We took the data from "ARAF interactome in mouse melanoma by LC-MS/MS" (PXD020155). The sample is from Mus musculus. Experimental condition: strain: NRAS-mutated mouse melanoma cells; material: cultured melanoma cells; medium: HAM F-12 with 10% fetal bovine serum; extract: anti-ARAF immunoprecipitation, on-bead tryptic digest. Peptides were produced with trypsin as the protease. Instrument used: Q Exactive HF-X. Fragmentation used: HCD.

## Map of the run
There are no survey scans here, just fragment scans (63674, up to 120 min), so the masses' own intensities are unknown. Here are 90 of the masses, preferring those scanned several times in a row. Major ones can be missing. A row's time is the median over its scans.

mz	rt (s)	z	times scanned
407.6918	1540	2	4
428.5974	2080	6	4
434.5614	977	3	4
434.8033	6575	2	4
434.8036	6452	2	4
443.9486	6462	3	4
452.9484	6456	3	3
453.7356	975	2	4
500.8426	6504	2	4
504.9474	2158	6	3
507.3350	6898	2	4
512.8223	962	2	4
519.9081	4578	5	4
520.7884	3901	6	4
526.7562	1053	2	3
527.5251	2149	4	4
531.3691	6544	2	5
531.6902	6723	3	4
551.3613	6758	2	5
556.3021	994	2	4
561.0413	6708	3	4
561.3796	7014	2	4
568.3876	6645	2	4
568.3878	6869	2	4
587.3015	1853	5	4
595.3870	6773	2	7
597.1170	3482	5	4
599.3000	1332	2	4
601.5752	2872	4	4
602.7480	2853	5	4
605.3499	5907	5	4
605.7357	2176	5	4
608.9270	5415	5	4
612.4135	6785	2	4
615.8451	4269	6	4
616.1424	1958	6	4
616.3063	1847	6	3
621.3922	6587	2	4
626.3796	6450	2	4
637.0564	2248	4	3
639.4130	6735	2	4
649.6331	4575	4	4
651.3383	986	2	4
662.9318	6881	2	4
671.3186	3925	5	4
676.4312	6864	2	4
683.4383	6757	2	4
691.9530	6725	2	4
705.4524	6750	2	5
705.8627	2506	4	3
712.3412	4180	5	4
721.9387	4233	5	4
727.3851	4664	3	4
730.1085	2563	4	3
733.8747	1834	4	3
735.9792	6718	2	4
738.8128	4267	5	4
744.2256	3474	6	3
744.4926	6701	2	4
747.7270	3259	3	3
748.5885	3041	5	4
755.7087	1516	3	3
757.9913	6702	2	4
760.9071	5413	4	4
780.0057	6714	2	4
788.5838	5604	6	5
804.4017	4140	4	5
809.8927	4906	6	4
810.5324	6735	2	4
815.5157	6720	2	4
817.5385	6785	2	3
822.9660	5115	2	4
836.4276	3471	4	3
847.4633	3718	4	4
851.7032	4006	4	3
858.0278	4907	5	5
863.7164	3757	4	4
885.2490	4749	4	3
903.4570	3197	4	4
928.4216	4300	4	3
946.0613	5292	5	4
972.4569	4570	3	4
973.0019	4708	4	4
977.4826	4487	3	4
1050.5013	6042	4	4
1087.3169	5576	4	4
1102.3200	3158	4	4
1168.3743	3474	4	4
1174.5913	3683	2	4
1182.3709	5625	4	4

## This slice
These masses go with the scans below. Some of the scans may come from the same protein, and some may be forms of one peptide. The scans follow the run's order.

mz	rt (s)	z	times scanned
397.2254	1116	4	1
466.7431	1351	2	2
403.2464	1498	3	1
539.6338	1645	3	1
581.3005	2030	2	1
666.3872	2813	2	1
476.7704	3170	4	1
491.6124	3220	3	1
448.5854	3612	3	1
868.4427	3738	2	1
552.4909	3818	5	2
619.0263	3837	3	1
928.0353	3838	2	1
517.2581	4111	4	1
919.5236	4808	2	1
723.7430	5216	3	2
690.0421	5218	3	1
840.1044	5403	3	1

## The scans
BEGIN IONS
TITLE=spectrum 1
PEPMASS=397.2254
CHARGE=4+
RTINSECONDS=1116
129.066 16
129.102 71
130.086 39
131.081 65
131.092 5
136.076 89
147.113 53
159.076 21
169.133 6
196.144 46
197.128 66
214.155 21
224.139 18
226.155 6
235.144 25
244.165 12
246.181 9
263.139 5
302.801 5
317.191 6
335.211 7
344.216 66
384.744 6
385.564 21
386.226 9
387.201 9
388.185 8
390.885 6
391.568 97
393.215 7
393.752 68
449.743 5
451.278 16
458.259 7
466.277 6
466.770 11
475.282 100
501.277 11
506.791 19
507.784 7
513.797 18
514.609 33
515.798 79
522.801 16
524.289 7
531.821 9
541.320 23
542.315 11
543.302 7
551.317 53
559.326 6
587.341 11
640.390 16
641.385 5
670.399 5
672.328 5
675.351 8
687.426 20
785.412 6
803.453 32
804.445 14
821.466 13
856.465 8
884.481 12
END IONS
Proposed sequence: not identified

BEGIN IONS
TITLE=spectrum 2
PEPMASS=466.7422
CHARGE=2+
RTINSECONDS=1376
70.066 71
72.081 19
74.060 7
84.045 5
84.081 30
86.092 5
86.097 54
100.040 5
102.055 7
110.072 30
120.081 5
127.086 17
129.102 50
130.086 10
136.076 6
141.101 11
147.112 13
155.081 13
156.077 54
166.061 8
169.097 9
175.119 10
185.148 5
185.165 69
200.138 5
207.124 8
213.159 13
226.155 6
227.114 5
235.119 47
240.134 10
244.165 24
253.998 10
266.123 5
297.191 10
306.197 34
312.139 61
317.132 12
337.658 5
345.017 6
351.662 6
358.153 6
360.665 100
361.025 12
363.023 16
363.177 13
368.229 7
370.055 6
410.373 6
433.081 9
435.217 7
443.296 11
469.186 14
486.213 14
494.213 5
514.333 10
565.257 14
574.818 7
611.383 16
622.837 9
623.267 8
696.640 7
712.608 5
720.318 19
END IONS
Proposed sequence: LVPHQMAH (99%)
Peak assignments:
mz,ion
156.077,y1
227.114,y2
358.153,y3
486.213,y4
623.267,y5
312.139,y5²⁺
720.318,y6
360.665,y6²⁺
213.159,b2
469.186,y4-NH3
185.165,a2
207.124,int PH-CO
235.119,int PH
266.123,int HQ
363.177,int PHQ
565.257,int PHQMA
70.066,imm(P)
72.081,imm(V)
84.045,imm(Q-NH3)
86.097,imm(L/I)
110.072,imm(H)

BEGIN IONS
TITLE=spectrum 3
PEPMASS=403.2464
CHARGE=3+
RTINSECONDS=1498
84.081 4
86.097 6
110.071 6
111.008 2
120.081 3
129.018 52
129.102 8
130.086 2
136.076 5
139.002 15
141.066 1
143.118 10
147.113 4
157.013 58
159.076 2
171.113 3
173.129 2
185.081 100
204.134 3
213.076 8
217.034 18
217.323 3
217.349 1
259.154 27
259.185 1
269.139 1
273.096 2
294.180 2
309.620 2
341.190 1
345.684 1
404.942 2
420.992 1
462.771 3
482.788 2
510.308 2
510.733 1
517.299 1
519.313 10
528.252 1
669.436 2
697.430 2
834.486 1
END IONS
Proposed sequence: AVLLRSGGLHGK (90%)
Peak assignments:
mz,ion
147.113,y1
204.134,y2
341.190,y3
462.771,y9²⁺
519.313,y10²⁺
171.113,b2
697.430,b7
129.102,y1-H2O
130.086,y1-NH3
510.308,y10-H2O²⁺
143.118,a2
669.436,a7
84.081,imm(K-NH3)
86.097,imm(L/I)
110.071,imm(H)

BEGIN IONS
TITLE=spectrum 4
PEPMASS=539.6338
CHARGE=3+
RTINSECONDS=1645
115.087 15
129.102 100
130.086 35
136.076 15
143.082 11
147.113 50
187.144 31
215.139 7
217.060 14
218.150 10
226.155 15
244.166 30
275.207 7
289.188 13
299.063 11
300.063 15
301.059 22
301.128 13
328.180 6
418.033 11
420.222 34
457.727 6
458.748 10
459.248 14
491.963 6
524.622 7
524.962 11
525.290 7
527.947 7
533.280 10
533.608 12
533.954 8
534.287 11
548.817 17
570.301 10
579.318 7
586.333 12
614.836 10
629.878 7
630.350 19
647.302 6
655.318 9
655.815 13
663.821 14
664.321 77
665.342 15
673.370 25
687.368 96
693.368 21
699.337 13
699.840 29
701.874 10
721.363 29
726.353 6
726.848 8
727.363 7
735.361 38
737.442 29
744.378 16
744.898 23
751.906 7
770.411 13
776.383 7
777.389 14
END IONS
Proposed sequence: TIALRARNAEYNPK (90%)
Peak assignments:
mz,ion
147.113,y1
244.166,y2
721.363,y6
701.874,y12²⁺
215.139,b2
548.817,b10²⁺
630.350,b11²⁺
687.368,b12²⁺
129.102,y1-H2O
130.086,y1-NH3
226.155,y2-H2O
693.368,y12-NH3²⁺
187.144,a2
533.954,precursor-NH3³⁺
136.076,imm(Y)
534.287,precursor-NH3³⁺ iso1

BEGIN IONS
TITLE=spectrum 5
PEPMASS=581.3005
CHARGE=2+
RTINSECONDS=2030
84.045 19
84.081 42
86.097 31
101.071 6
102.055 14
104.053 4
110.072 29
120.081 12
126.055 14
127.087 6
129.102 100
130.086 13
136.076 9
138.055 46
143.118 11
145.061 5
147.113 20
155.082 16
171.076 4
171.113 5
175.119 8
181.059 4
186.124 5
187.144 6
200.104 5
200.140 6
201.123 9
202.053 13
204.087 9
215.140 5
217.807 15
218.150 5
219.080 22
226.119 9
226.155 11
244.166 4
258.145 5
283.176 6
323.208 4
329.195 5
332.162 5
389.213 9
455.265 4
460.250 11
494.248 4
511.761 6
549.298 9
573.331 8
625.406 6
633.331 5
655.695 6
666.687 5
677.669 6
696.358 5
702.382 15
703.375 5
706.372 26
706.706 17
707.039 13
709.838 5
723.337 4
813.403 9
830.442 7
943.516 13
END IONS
Proposed sequence: AM[Oxidation]LQEIANQK (99%)
Peak assignments:
mz,ion
147.113,y1
389.213,y3
460.250,y4
573.331,y5
702.382,y6
830.442,y7
943.516,y8
219.080,b2
332.162,b3
129.102,y1-H2O
130.086,y1-NH3
258.145,y2-NH3
813.403,y7-NH3
155.082,b2-CH4SO
549.298,precursor-CH4SO²⁺
84.045,imm(E-H2O)
84.081,imm(K-NH3)
86.097,imm(L/I)
101.071,imm(Q)
102.055,imm(E)
104.053,imm(M)

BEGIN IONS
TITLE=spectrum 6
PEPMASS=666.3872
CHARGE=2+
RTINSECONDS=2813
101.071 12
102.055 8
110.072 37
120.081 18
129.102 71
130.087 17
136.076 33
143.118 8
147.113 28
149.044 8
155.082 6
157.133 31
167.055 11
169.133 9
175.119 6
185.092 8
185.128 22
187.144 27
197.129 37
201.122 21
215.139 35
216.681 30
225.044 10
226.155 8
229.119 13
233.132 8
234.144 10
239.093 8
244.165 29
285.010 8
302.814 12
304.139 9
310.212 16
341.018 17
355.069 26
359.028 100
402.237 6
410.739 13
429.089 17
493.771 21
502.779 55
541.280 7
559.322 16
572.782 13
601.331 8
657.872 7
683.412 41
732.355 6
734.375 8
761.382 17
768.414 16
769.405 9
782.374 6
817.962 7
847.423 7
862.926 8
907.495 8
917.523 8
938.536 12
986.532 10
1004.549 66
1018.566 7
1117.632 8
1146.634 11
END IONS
Proposed sequence: ITLPSHPALGTPK (99%)
Peak assignments:
mz,ion
147.113,y1
244.165,y2
402.237,y4
683.412,y7
410.739,y8²⁺
907.495,y9
1004.549,y10
502.779,y10²⁺
1117.632,y11
559.322,y11²⁺
215.139,b2
129.102,y1-H2O
130.087,y1-NH3
226.155,y2-H2O
986.532,y10-H2O
493.771,y10-H2O²⁺
601.331,y12-NH3²⁺
197.129,b2-H2O
310.212,b3-H2O
187.144,a2
657.872,precursor-NH3²⁺
157.133,int AL-CO
185.092,int PS
185.128,int AL
110.072,imm(H)

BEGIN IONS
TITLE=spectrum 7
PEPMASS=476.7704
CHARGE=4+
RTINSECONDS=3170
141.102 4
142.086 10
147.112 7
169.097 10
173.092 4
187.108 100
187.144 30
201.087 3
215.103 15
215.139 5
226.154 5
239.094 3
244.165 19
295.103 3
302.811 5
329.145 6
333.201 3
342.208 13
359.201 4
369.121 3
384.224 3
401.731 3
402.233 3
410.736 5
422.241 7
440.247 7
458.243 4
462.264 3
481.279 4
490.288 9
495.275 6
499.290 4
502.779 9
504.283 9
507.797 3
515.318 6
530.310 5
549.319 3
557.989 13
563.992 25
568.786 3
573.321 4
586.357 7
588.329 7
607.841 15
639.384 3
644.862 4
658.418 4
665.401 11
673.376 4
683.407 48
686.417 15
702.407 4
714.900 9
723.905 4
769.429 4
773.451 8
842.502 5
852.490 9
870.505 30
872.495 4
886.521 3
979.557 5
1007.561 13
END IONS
Relative to scan 6, the neutral mass is about 572.29 Da heavier. The peaks in common include scan 6's y1, y2, y4, y7, y8²⁺ and y10²⁺.
Proposed sequence: DVTTRITLPSHPALGTPK (99%)
Peak assignments:
mz,ion
147.112,y1
244.165,y2
402.233,y4
515.318,y5
586.357,y6
683.407,y7
342.208,y7²⁺
410.736,y8²⁺
502.779,y10²⁺
530.310,y15³⁺
563.992,y16³⁺
215.103,b2
499.290,b9²⁺
226.154,y2-H2O
384.224,y4-H2O
665.401,y7-H2O
333.201,y7-H2O²⁺
401.731,y8-H2O²⁺
979.557,b9-H2O
187.108,a2
141.102,int PA-CO
169.097,int PA
187.144,int IT-CO
215.139,int IT
359.201,int TTR
440.247,int PALGT

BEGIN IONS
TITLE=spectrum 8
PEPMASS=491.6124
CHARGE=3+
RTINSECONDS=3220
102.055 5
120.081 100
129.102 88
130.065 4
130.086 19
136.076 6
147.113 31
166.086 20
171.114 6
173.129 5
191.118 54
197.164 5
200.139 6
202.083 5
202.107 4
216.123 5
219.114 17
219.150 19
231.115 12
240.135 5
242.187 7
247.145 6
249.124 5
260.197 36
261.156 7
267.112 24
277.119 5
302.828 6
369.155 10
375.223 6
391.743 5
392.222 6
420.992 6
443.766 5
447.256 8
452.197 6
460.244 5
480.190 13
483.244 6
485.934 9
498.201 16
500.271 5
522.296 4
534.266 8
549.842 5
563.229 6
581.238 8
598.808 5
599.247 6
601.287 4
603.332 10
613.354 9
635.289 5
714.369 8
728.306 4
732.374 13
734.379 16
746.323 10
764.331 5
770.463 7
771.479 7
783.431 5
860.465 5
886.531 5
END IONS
Proposed sequence: KEELLKQ[Deamidated]LDDLK (99%)
Peak assignments:
mz,ion
147.113,y1
260.197,y2
375.223,y3
603.332,y5
732.374,y6
860.465,y7
500.271,b4
613.354,b5
129.102,y1-H2O
130.086,y1-NH3
242.187,y2-H2O
714.369,y6-H2O
240.135,b2-H2O
483.244,b4-NH3
598.808,b10-NH3²⁺
485.934,precursor-NH3³⁺
102.055,imm(E)

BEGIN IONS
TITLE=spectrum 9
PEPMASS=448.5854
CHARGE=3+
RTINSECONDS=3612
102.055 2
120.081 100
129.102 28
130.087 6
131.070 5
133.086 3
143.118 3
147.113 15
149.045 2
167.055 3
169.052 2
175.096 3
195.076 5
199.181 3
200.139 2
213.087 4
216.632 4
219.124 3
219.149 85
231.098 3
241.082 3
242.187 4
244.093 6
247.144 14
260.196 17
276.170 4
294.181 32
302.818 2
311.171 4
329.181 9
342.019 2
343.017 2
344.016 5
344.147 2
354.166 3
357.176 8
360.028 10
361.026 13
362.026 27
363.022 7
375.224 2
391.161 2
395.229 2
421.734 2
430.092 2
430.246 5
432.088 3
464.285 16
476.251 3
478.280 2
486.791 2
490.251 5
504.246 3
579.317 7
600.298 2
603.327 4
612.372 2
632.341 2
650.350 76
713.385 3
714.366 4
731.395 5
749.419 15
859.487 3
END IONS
Relative to scan 8, this peptide measures about 129.08 Da lighter. Recurring here: scan 8's y1, y2, y3 and y5. Moved by the same mass: that scan's y7 to 731.395 (y6 here).
Proposed sequence: EELLKQLDDLK (90%)
Peak assignments:
mz,ion
147.113,y1
260.196,y2
375.224,y3
490.251,y4
603.327,y5
731.395,y6
859.487,y7
430.246,y7²⁺
486.791,y8²⁺
129.102,y1-H2O
130.087,y1-NH3
242.187,y2-H2O
713.385,y6-H2O
714.366,y6-NH3
421.734,y7-NH3²⁺
478.280,y8-NH3²⁺
241.082,b2-H2O
354.166,b3-H2O
102.055,a1
231.098,a2

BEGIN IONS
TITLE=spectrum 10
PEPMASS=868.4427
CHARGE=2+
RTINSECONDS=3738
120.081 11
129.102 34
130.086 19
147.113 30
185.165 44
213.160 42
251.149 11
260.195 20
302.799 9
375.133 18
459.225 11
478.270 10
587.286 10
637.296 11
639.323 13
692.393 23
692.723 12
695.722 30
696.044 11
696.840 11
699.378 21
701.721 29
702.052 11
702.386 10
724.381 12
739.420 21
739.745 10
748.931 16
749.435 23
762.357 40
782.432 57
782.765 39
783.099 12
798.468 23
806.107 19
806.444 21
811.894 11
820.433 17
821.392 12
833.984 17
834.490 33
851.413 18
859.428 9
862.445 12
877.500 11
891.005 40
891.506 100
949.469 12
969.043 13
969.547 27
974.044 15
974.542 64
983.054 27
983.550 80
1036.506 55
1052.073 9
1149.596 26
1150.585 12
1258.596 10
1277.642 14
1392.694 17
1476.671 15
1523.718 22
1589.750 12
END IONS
Proposed sequence: LVMDQISEARDSMLK (99%)
Peak assignments:
mz,ion
147.113,y1
260.195,y2
478.270,y4
820.433,y7
949.469,y8
1036.506,y9
1149.596,y10
1277.642,y11
639.323,y11²⁺
1392.694,y12
696.840,y12²⁺
1523.718,y13
762.357,y13²⁺
811.894,y14²⁺
213.160,b2
459.225,b4
587.286,b5
1258.596,b11
1476.671,b13
1589.750,b14
129.102,y1-H2O
130.086,y1-NH3
185.165,a2
859.428,precursor-H2O²⁺
375.133,int MDQ

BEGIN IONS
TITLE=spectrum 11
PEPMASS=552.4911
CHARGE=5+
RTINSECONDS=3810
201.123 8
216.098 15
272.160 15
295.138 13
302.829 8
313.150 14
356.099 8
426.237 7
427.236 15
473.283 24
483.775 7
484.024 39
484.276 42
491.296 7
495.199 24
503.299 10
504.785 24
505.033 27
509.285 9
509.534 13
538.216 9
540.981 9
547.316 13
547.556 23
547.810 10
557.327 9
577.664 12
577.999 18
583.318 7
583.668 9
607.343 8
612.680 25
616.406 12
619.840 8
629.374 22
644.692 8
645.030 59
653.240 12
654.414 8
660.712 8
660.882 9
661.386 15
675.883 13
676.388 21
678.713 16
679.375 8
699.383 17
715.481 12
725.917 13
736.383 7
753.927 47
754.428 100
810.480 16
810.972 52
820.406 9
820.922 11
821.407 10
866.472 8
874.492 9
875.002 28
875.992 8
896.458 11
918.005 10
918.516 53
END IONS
Proposed sequence: no reliable match

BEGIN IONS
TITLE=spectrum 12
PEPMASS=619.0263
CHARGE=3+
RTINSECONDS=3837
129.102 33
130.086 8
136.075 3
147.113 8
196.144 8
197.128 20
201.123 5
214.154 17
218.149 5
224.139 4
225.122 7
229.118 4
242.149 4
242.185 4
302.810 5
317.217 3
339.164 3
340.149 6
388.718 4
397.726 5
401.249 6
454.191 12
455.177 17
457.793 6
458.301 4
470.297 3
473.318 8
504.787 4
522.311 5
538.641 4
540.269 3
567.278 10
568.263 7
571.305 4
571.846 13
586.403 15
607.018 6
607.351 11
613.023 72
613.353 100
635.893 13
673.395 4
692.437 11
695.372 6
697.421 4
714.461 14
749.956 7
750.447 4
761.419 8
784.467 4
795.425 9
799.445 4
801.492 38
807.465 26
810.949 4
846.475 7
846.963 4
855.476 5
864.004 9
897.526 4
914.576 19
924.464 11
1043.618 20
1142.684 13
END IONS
Proposed sequence: QLDDLKVELSQLRVAK (99%)
Peak assignments:
mz,ion
147.113,y1
218.149,y2
317.217,y3
473.318,y4
586.403,y5
714.461,y6
801.492,y7
401.249,y7²⁺
914.576,y8
457.793,y8²⁺
1043.618,y9
522.311,y9²⁺
1142.684,y10
571.846,y10²⁺
635.893,y11²⁺
692.437,y12²⁺
749.956,y13²⁺
807.465,y14²⁺
538.641,y14³⁺
864.004,y15²⁺
242.149,b2
571.305,b10²⁺
129.102,y1-H2O
130.086,y1-NH3
201.123,y2-NH3
784.467,y7-NH3
224.139,b2-H2O
225.122,b2-NH3
339.164,b3-H2O
340.149,b3-NH3
454.191,b4-H2O
455.177,b4-NH3
567.278,b5-H2O
568.263,b5-NH3
695.372,b6-H2O
795.425,b7-NH3
397.726,b7-H2O²⁺
924.464,b8-NH3
761.419,b13-NH3²⁺
810.949,b14-NH3²⁺
846.475,b15-NH3²⁺
214.154,a2
613.023,precursor-H2O³⁺
613.353,precursor-NH3³⁺
229.118,int LD
242.185,int LK
470.297,int LKVE

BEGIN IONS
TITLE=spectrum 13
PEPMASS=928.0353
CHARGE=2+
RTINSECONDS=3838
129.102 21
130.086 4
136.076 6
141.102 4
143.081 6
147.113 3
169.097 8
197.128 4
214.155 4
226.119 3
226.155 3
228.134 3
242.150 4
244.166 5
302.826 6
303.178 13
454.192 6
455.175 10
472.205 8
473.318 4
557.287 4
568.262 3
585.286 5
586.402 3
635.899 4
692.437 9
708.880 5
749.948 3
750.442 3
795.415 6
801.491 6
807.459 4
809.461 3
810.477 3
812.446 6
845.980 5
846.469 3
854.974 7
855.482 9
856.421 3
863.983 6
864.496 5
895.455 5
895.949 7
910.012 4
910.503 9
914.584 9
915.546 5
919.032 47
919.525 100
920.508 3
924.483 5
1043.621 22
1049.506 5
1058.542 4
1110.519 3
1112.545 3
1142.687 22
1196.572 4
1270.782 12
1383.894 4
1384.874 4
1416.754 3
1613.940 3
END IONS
Same neutral mass as scan 12, at another charge and at about the same time. The peaks in common include scan 12's y7, y8, y9, y10, y11²⁺, y12²⁺, y13²⁺ and y14²⁺.
Proposed sequence: QLDDLKVELSQLRVAK (99%)
Peak assignments:
mz,ion
147.113,y1
473.318,y4
586.402,y5
801.491,y7
914.584,y8
1043.621,y9
1142.687,y10
1270.782,y11
635.899,y11²⁺
692.437,y12²⁺
749.948,y13²⁺
1613.940,y14
807.459,y14²⁺
242.150,b2
472.205,b4
585.286,b5
812.446,b7
854.974,b15²⁺
129.102,y1-H2O
130.086,y1-NH3
855.482,y15-NH3²⁺
454.192,b4-H2O
455.175,b4-NH3
568.262,b5-NH3
795.415,b7-NH3
845.980,b15-H2O²⁺
846.469,b15-NH3²⁺
214.155,a2
919.032,precursor-H2O²⁺
919.525,precursor-NH3²⁺

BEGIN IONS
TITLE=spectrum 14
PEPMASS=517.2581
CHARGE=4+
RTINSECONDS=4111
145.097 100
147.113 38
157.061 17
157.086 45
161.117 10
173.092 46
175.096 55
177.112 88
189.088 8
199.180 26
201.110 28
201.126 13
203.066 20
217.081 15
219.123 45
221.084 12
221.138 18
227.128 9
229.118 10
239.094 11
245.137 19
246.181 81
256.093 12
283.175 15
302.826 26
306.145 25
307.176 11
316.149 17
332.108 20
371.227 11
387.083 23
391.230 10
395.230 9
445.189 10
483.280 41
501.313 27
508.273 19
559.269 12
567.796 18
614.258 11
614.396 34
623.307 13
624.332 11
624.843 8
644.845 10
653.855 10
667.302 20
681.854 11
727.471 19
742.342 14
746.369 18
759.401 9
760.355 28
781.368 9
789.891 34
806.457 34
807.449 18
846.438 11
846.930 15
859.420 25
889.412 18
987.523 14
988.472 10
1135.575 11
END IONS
Proposed sequence: TASDLSEDLFKVHDFDVK (99%)
Peak assignments:
mz,ion
147.113,y1
246.181,y2
508.273,y4
623.307,y5
760.355,y6
859.420,y7
987.523,y8
567.796,y9²⁺
624.332,y10²⁺
681.854,y11²⁺
746.369,y12²⁺
789.891,y13²⁺
846.438,y14²⁺
173.092,b2
742.342,y6-H2O
781.368,y13-NH3²⁺
145.097,a2
316.149,int SDL
332.108,int SED
445.189,int DLSE

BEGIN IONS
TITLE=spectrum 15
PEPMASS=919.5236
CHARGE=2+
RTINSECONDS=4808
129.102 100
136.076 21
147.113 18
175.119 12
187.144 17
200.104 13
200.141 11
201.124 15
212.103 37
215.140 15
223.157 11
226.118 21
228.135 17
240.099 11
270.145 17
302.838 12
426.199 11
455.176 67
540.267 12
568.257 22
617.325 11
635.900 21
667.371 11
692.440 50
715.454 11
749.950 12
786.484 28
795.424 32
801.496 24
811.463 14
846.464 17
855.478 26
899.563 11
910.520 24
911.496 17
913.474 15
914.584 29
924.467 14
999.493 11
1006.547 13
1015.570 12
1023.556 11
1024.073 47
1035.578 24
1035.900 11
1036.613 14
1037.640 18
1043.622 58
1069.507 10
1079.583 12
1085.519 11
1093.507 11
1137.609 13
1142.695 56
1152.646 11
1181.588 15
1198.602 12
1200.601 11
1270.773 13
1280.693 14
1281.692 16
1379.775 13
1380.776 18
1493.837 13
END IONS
Against scan 13, this peptide measures about 17.02 Da lighter. The peaks in common include that scan's y7, y8, y9, y10, y11, y11²⁺, y12²⁺ and y13²⁺. Moved by the same mass, divided by the ion's charge: scan 13's b4 to 455.176, b5 to 568.257, b7 to 795.424, b15²⁺ to 846.464.
Proposed sequence: [Gln->pyro-Glu]-QLDDLKVELSQLRVAK (99%)
Peak assignments:
mz,ion
147.113,y1
801.496,y7
914.584,y8
1043.622,y9
1142.695,y10
1270.773,y11
635.900,y11²⁺
692.440,y12²⁺
749.950,y13²⁺
455.176,b4
568.257,b5
795.424,b7
924.467,b8
846.464,b15²⁺
129.102,y1-H2O
200.141,y2-H2O
201.124,y2-NH3
855.478,y15-NH3²⁺
540.267,a5
910.520,precursor-H2O²⁺

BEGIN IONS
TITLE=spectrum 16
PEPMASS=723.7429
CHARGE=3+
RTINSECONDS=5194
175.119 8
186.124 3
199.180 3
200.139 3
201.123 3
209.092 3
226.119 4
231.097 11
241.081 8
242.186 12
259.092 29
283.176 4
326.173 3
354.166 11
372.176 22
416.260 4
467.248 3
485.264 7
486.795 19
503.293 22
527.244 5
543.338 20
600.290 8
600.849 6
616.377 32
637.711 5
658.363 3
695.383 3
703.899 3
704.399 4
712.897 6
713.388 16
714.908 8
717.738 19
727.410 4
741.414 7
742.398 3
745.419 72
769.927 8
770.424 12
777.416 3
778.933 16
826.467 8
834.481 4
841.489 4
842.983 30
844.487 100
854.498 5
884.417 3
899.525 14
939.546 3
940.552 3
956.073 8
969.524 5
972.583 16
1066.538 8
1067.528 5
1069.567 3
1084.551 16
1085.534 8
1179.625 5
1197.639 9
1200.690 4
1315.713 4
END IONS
Relative to scan 9, the neutral mass is about 825.47 Da heavier. Moved by the same mass, divided by the ion's charge: that scan's y1 to 972.583 (y8 here), y3 to 1200.690 (y10 here), y4 to 1315.713 (y11 here), y7²⁺ to 842.983 (y14²⁺ here), y8²⁺ to 899.525 (y15²⁺ here).
Proposed sequence: EELLKQLDDLKVELSQLR (99%)
Peak assignments:
mz,ion
175.119,y1
416.260,y3
503.293,y4
616.377,y5
745.419,y6
844.487,y7
972.583,y8
486.795,y8²⁺
543.338,y9²⁺
1200.690,y10
600.849,y10²⁺
1315.713,y11
658.363,y11²⁺
714.908,y12²⁺
778.933,y13²⁺
842.983,y14²⁺
899.525,y15²⁺
956.073,y16²⁺
637.711,y16³⁺
259.092,b2
372.176,b3
485.264,b4
741.414,b6
854.498,b7
969.524,b8
1084.551,b9
1197.639,b10
712.897,b12²⁺
727.410,y6-H2O
769.927,y13-H2O²⁺
770.424,y13-NH3²⁺
241.081,b2-H2O
354.166,b3-H2O
467.248,b4-H2O
1066.538,b9-H2O
1067.528,b9-NH3
1179.625,b10-H2O
703.899,b12-H2O²⁺
231.097,a2
717.738,precursor-H2O³⁺
201.123,int LS
242.186,int LK
704.399,b12-H2O²⁺ iso1

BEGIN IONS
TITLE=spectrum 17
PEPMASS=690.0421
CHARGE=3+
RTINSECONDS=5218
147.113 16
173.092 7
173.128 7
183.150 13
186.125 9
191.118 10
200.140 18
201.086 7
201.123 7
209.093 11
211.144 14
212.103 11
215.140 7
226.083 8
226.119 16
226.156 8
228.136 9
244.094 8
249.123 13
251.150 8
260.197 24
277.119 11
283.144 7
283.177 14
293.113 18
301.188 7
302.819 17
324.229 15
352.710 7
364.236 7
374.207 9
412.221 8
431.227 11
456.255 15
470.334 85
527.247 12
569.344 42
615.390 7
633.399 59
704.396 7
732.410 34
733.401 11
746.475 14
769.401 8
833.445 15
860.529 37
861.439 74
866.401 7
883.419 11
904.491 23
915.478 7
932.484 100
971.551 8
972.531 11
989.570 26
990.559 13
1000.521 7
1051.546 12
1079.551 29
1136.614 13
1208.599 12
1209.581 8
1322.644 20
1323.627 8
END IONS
Proposed sequence: VRAEIYEAFENIYPILK (99%)
Peak assignments:
mz,ion
147.113,y1
260.197,y2
470.334,y4
633.399,y5
746.475,y6
860.529,y7
989.570,y8
456.255,b4
569.344,b5
732.410,b6
861.439,b7
431.227,b7²⁺
932.484,b8
1079.551,b9
1208.599,b10
1322.644,b11
971.551,y8-H2O
972.531,y8-NH3
904.491,a8
173.092,int AE-CO
183.150,int PI-CO
200.140,int NI-CO
201.086,int AE
211.144,int PI
226.083,int EN-H2O
228.136,int NI
244.094,int EN
249.123,int FE-CO
277.119,int FE
293.113,int YE
324.229,int PIL
374.207,int IYP

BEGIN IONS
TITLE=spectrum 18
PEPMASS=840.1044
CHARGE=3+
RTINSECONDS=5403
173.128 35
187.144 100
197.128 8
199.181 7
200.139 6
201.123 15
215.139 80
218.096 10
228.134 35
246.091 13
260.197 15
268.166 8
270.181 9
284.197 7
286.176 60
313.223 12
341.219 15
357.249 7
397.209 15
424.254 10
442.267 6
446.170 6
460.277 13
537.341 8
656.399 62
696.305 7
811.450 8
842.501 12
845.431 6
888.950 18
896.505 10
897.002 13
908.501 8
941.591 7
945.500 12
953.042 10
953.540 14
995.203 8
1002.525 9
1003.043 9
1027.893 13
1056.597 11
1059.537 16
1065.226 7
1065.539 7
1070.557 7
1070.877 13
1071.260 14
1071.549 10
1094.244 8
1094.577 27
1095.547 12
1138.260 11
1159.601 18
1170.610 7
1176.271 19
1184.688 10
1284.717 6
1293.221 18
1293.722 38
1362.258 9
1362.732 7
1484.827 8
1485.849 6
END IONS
Proposed sequence: TVSLNNLSADEVTRAMQNVLSGKA (90%)
Peak assignments:
mz,ion
845.431,y16²⁺
888.950,y17²⁺
945.500,y18²⁺
1002.525,y19²⁺
1059.537,y20²⁺
1159.601,y22²⁺
201.123,b2
200.139,y2-H2O
1070.557,b20-NH3²⁺
173.128,a2

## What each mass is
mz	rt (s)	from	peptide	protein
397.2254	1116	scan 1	no label	-
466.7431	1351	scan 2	LVPHQMAH	Cox5b
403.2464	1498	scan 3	AVLLRSGGLHGK	Sbf1
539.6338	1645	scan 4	TIALRARNAEYNPK	Tbp
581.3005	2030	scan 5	AM[Oxidation]LQEIANQK	Sap130
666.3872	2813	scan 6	ITLPSHPALGTPK	Sap130
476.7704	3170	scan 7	DVTTRITLPSHPALGTPK	Sap130
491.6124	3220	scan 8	KEELLKQ[Deamidated]LDDLK	Rpl35
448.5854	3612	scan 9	EELLKQLDDLK	Rpl35
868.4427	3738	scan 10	LVMDQISEARDSMLK	Sap130
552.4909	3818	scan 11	no label	-
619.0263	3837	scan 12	QLDDLKVELSQLRVAK	Rpl35
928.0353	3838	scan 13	QLDDLKVELSQLRVAK	Rpl35
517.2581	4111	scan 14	TASDLSEDLFKVHDFDVK	Rtf1
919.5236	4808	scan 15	[Gln->pyro-Glu]-QLDDLKVELSQLRVAK	Rpl35
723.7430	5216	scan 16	EELLKQLDDLKVELSQLR	Rpl35
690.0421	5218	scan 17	VRAEIYEAFENIYPILK	Tbp
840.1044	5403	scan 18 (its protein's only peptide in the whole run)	TVSLNNLSADEVTRAMQNVLSGKA	Ndufa2 (rests on one peptide)

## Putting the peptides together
- Scans 4 and 17: 2 peptides of TATA-box-binding protein (Tbp, P29037). These scans cover residues 159-172 and 294-310 of its 316 residues.
- Scans 5, 6, 7 and 10: 4 peptides of Histone deacetylase complex subunit SAP130 (Sap130, Q8BIH0). These scans cover residues 314-331, 937-946 and 1013-1027 of its 1057 residues.
- Scans 8, 9, 12, 13, 15 and 16: 4 peptides of Large ribosomal subunit protein uL29 (Rpl35, Q6ZWV7). These scans cover residues 14-35 of its 123 residues.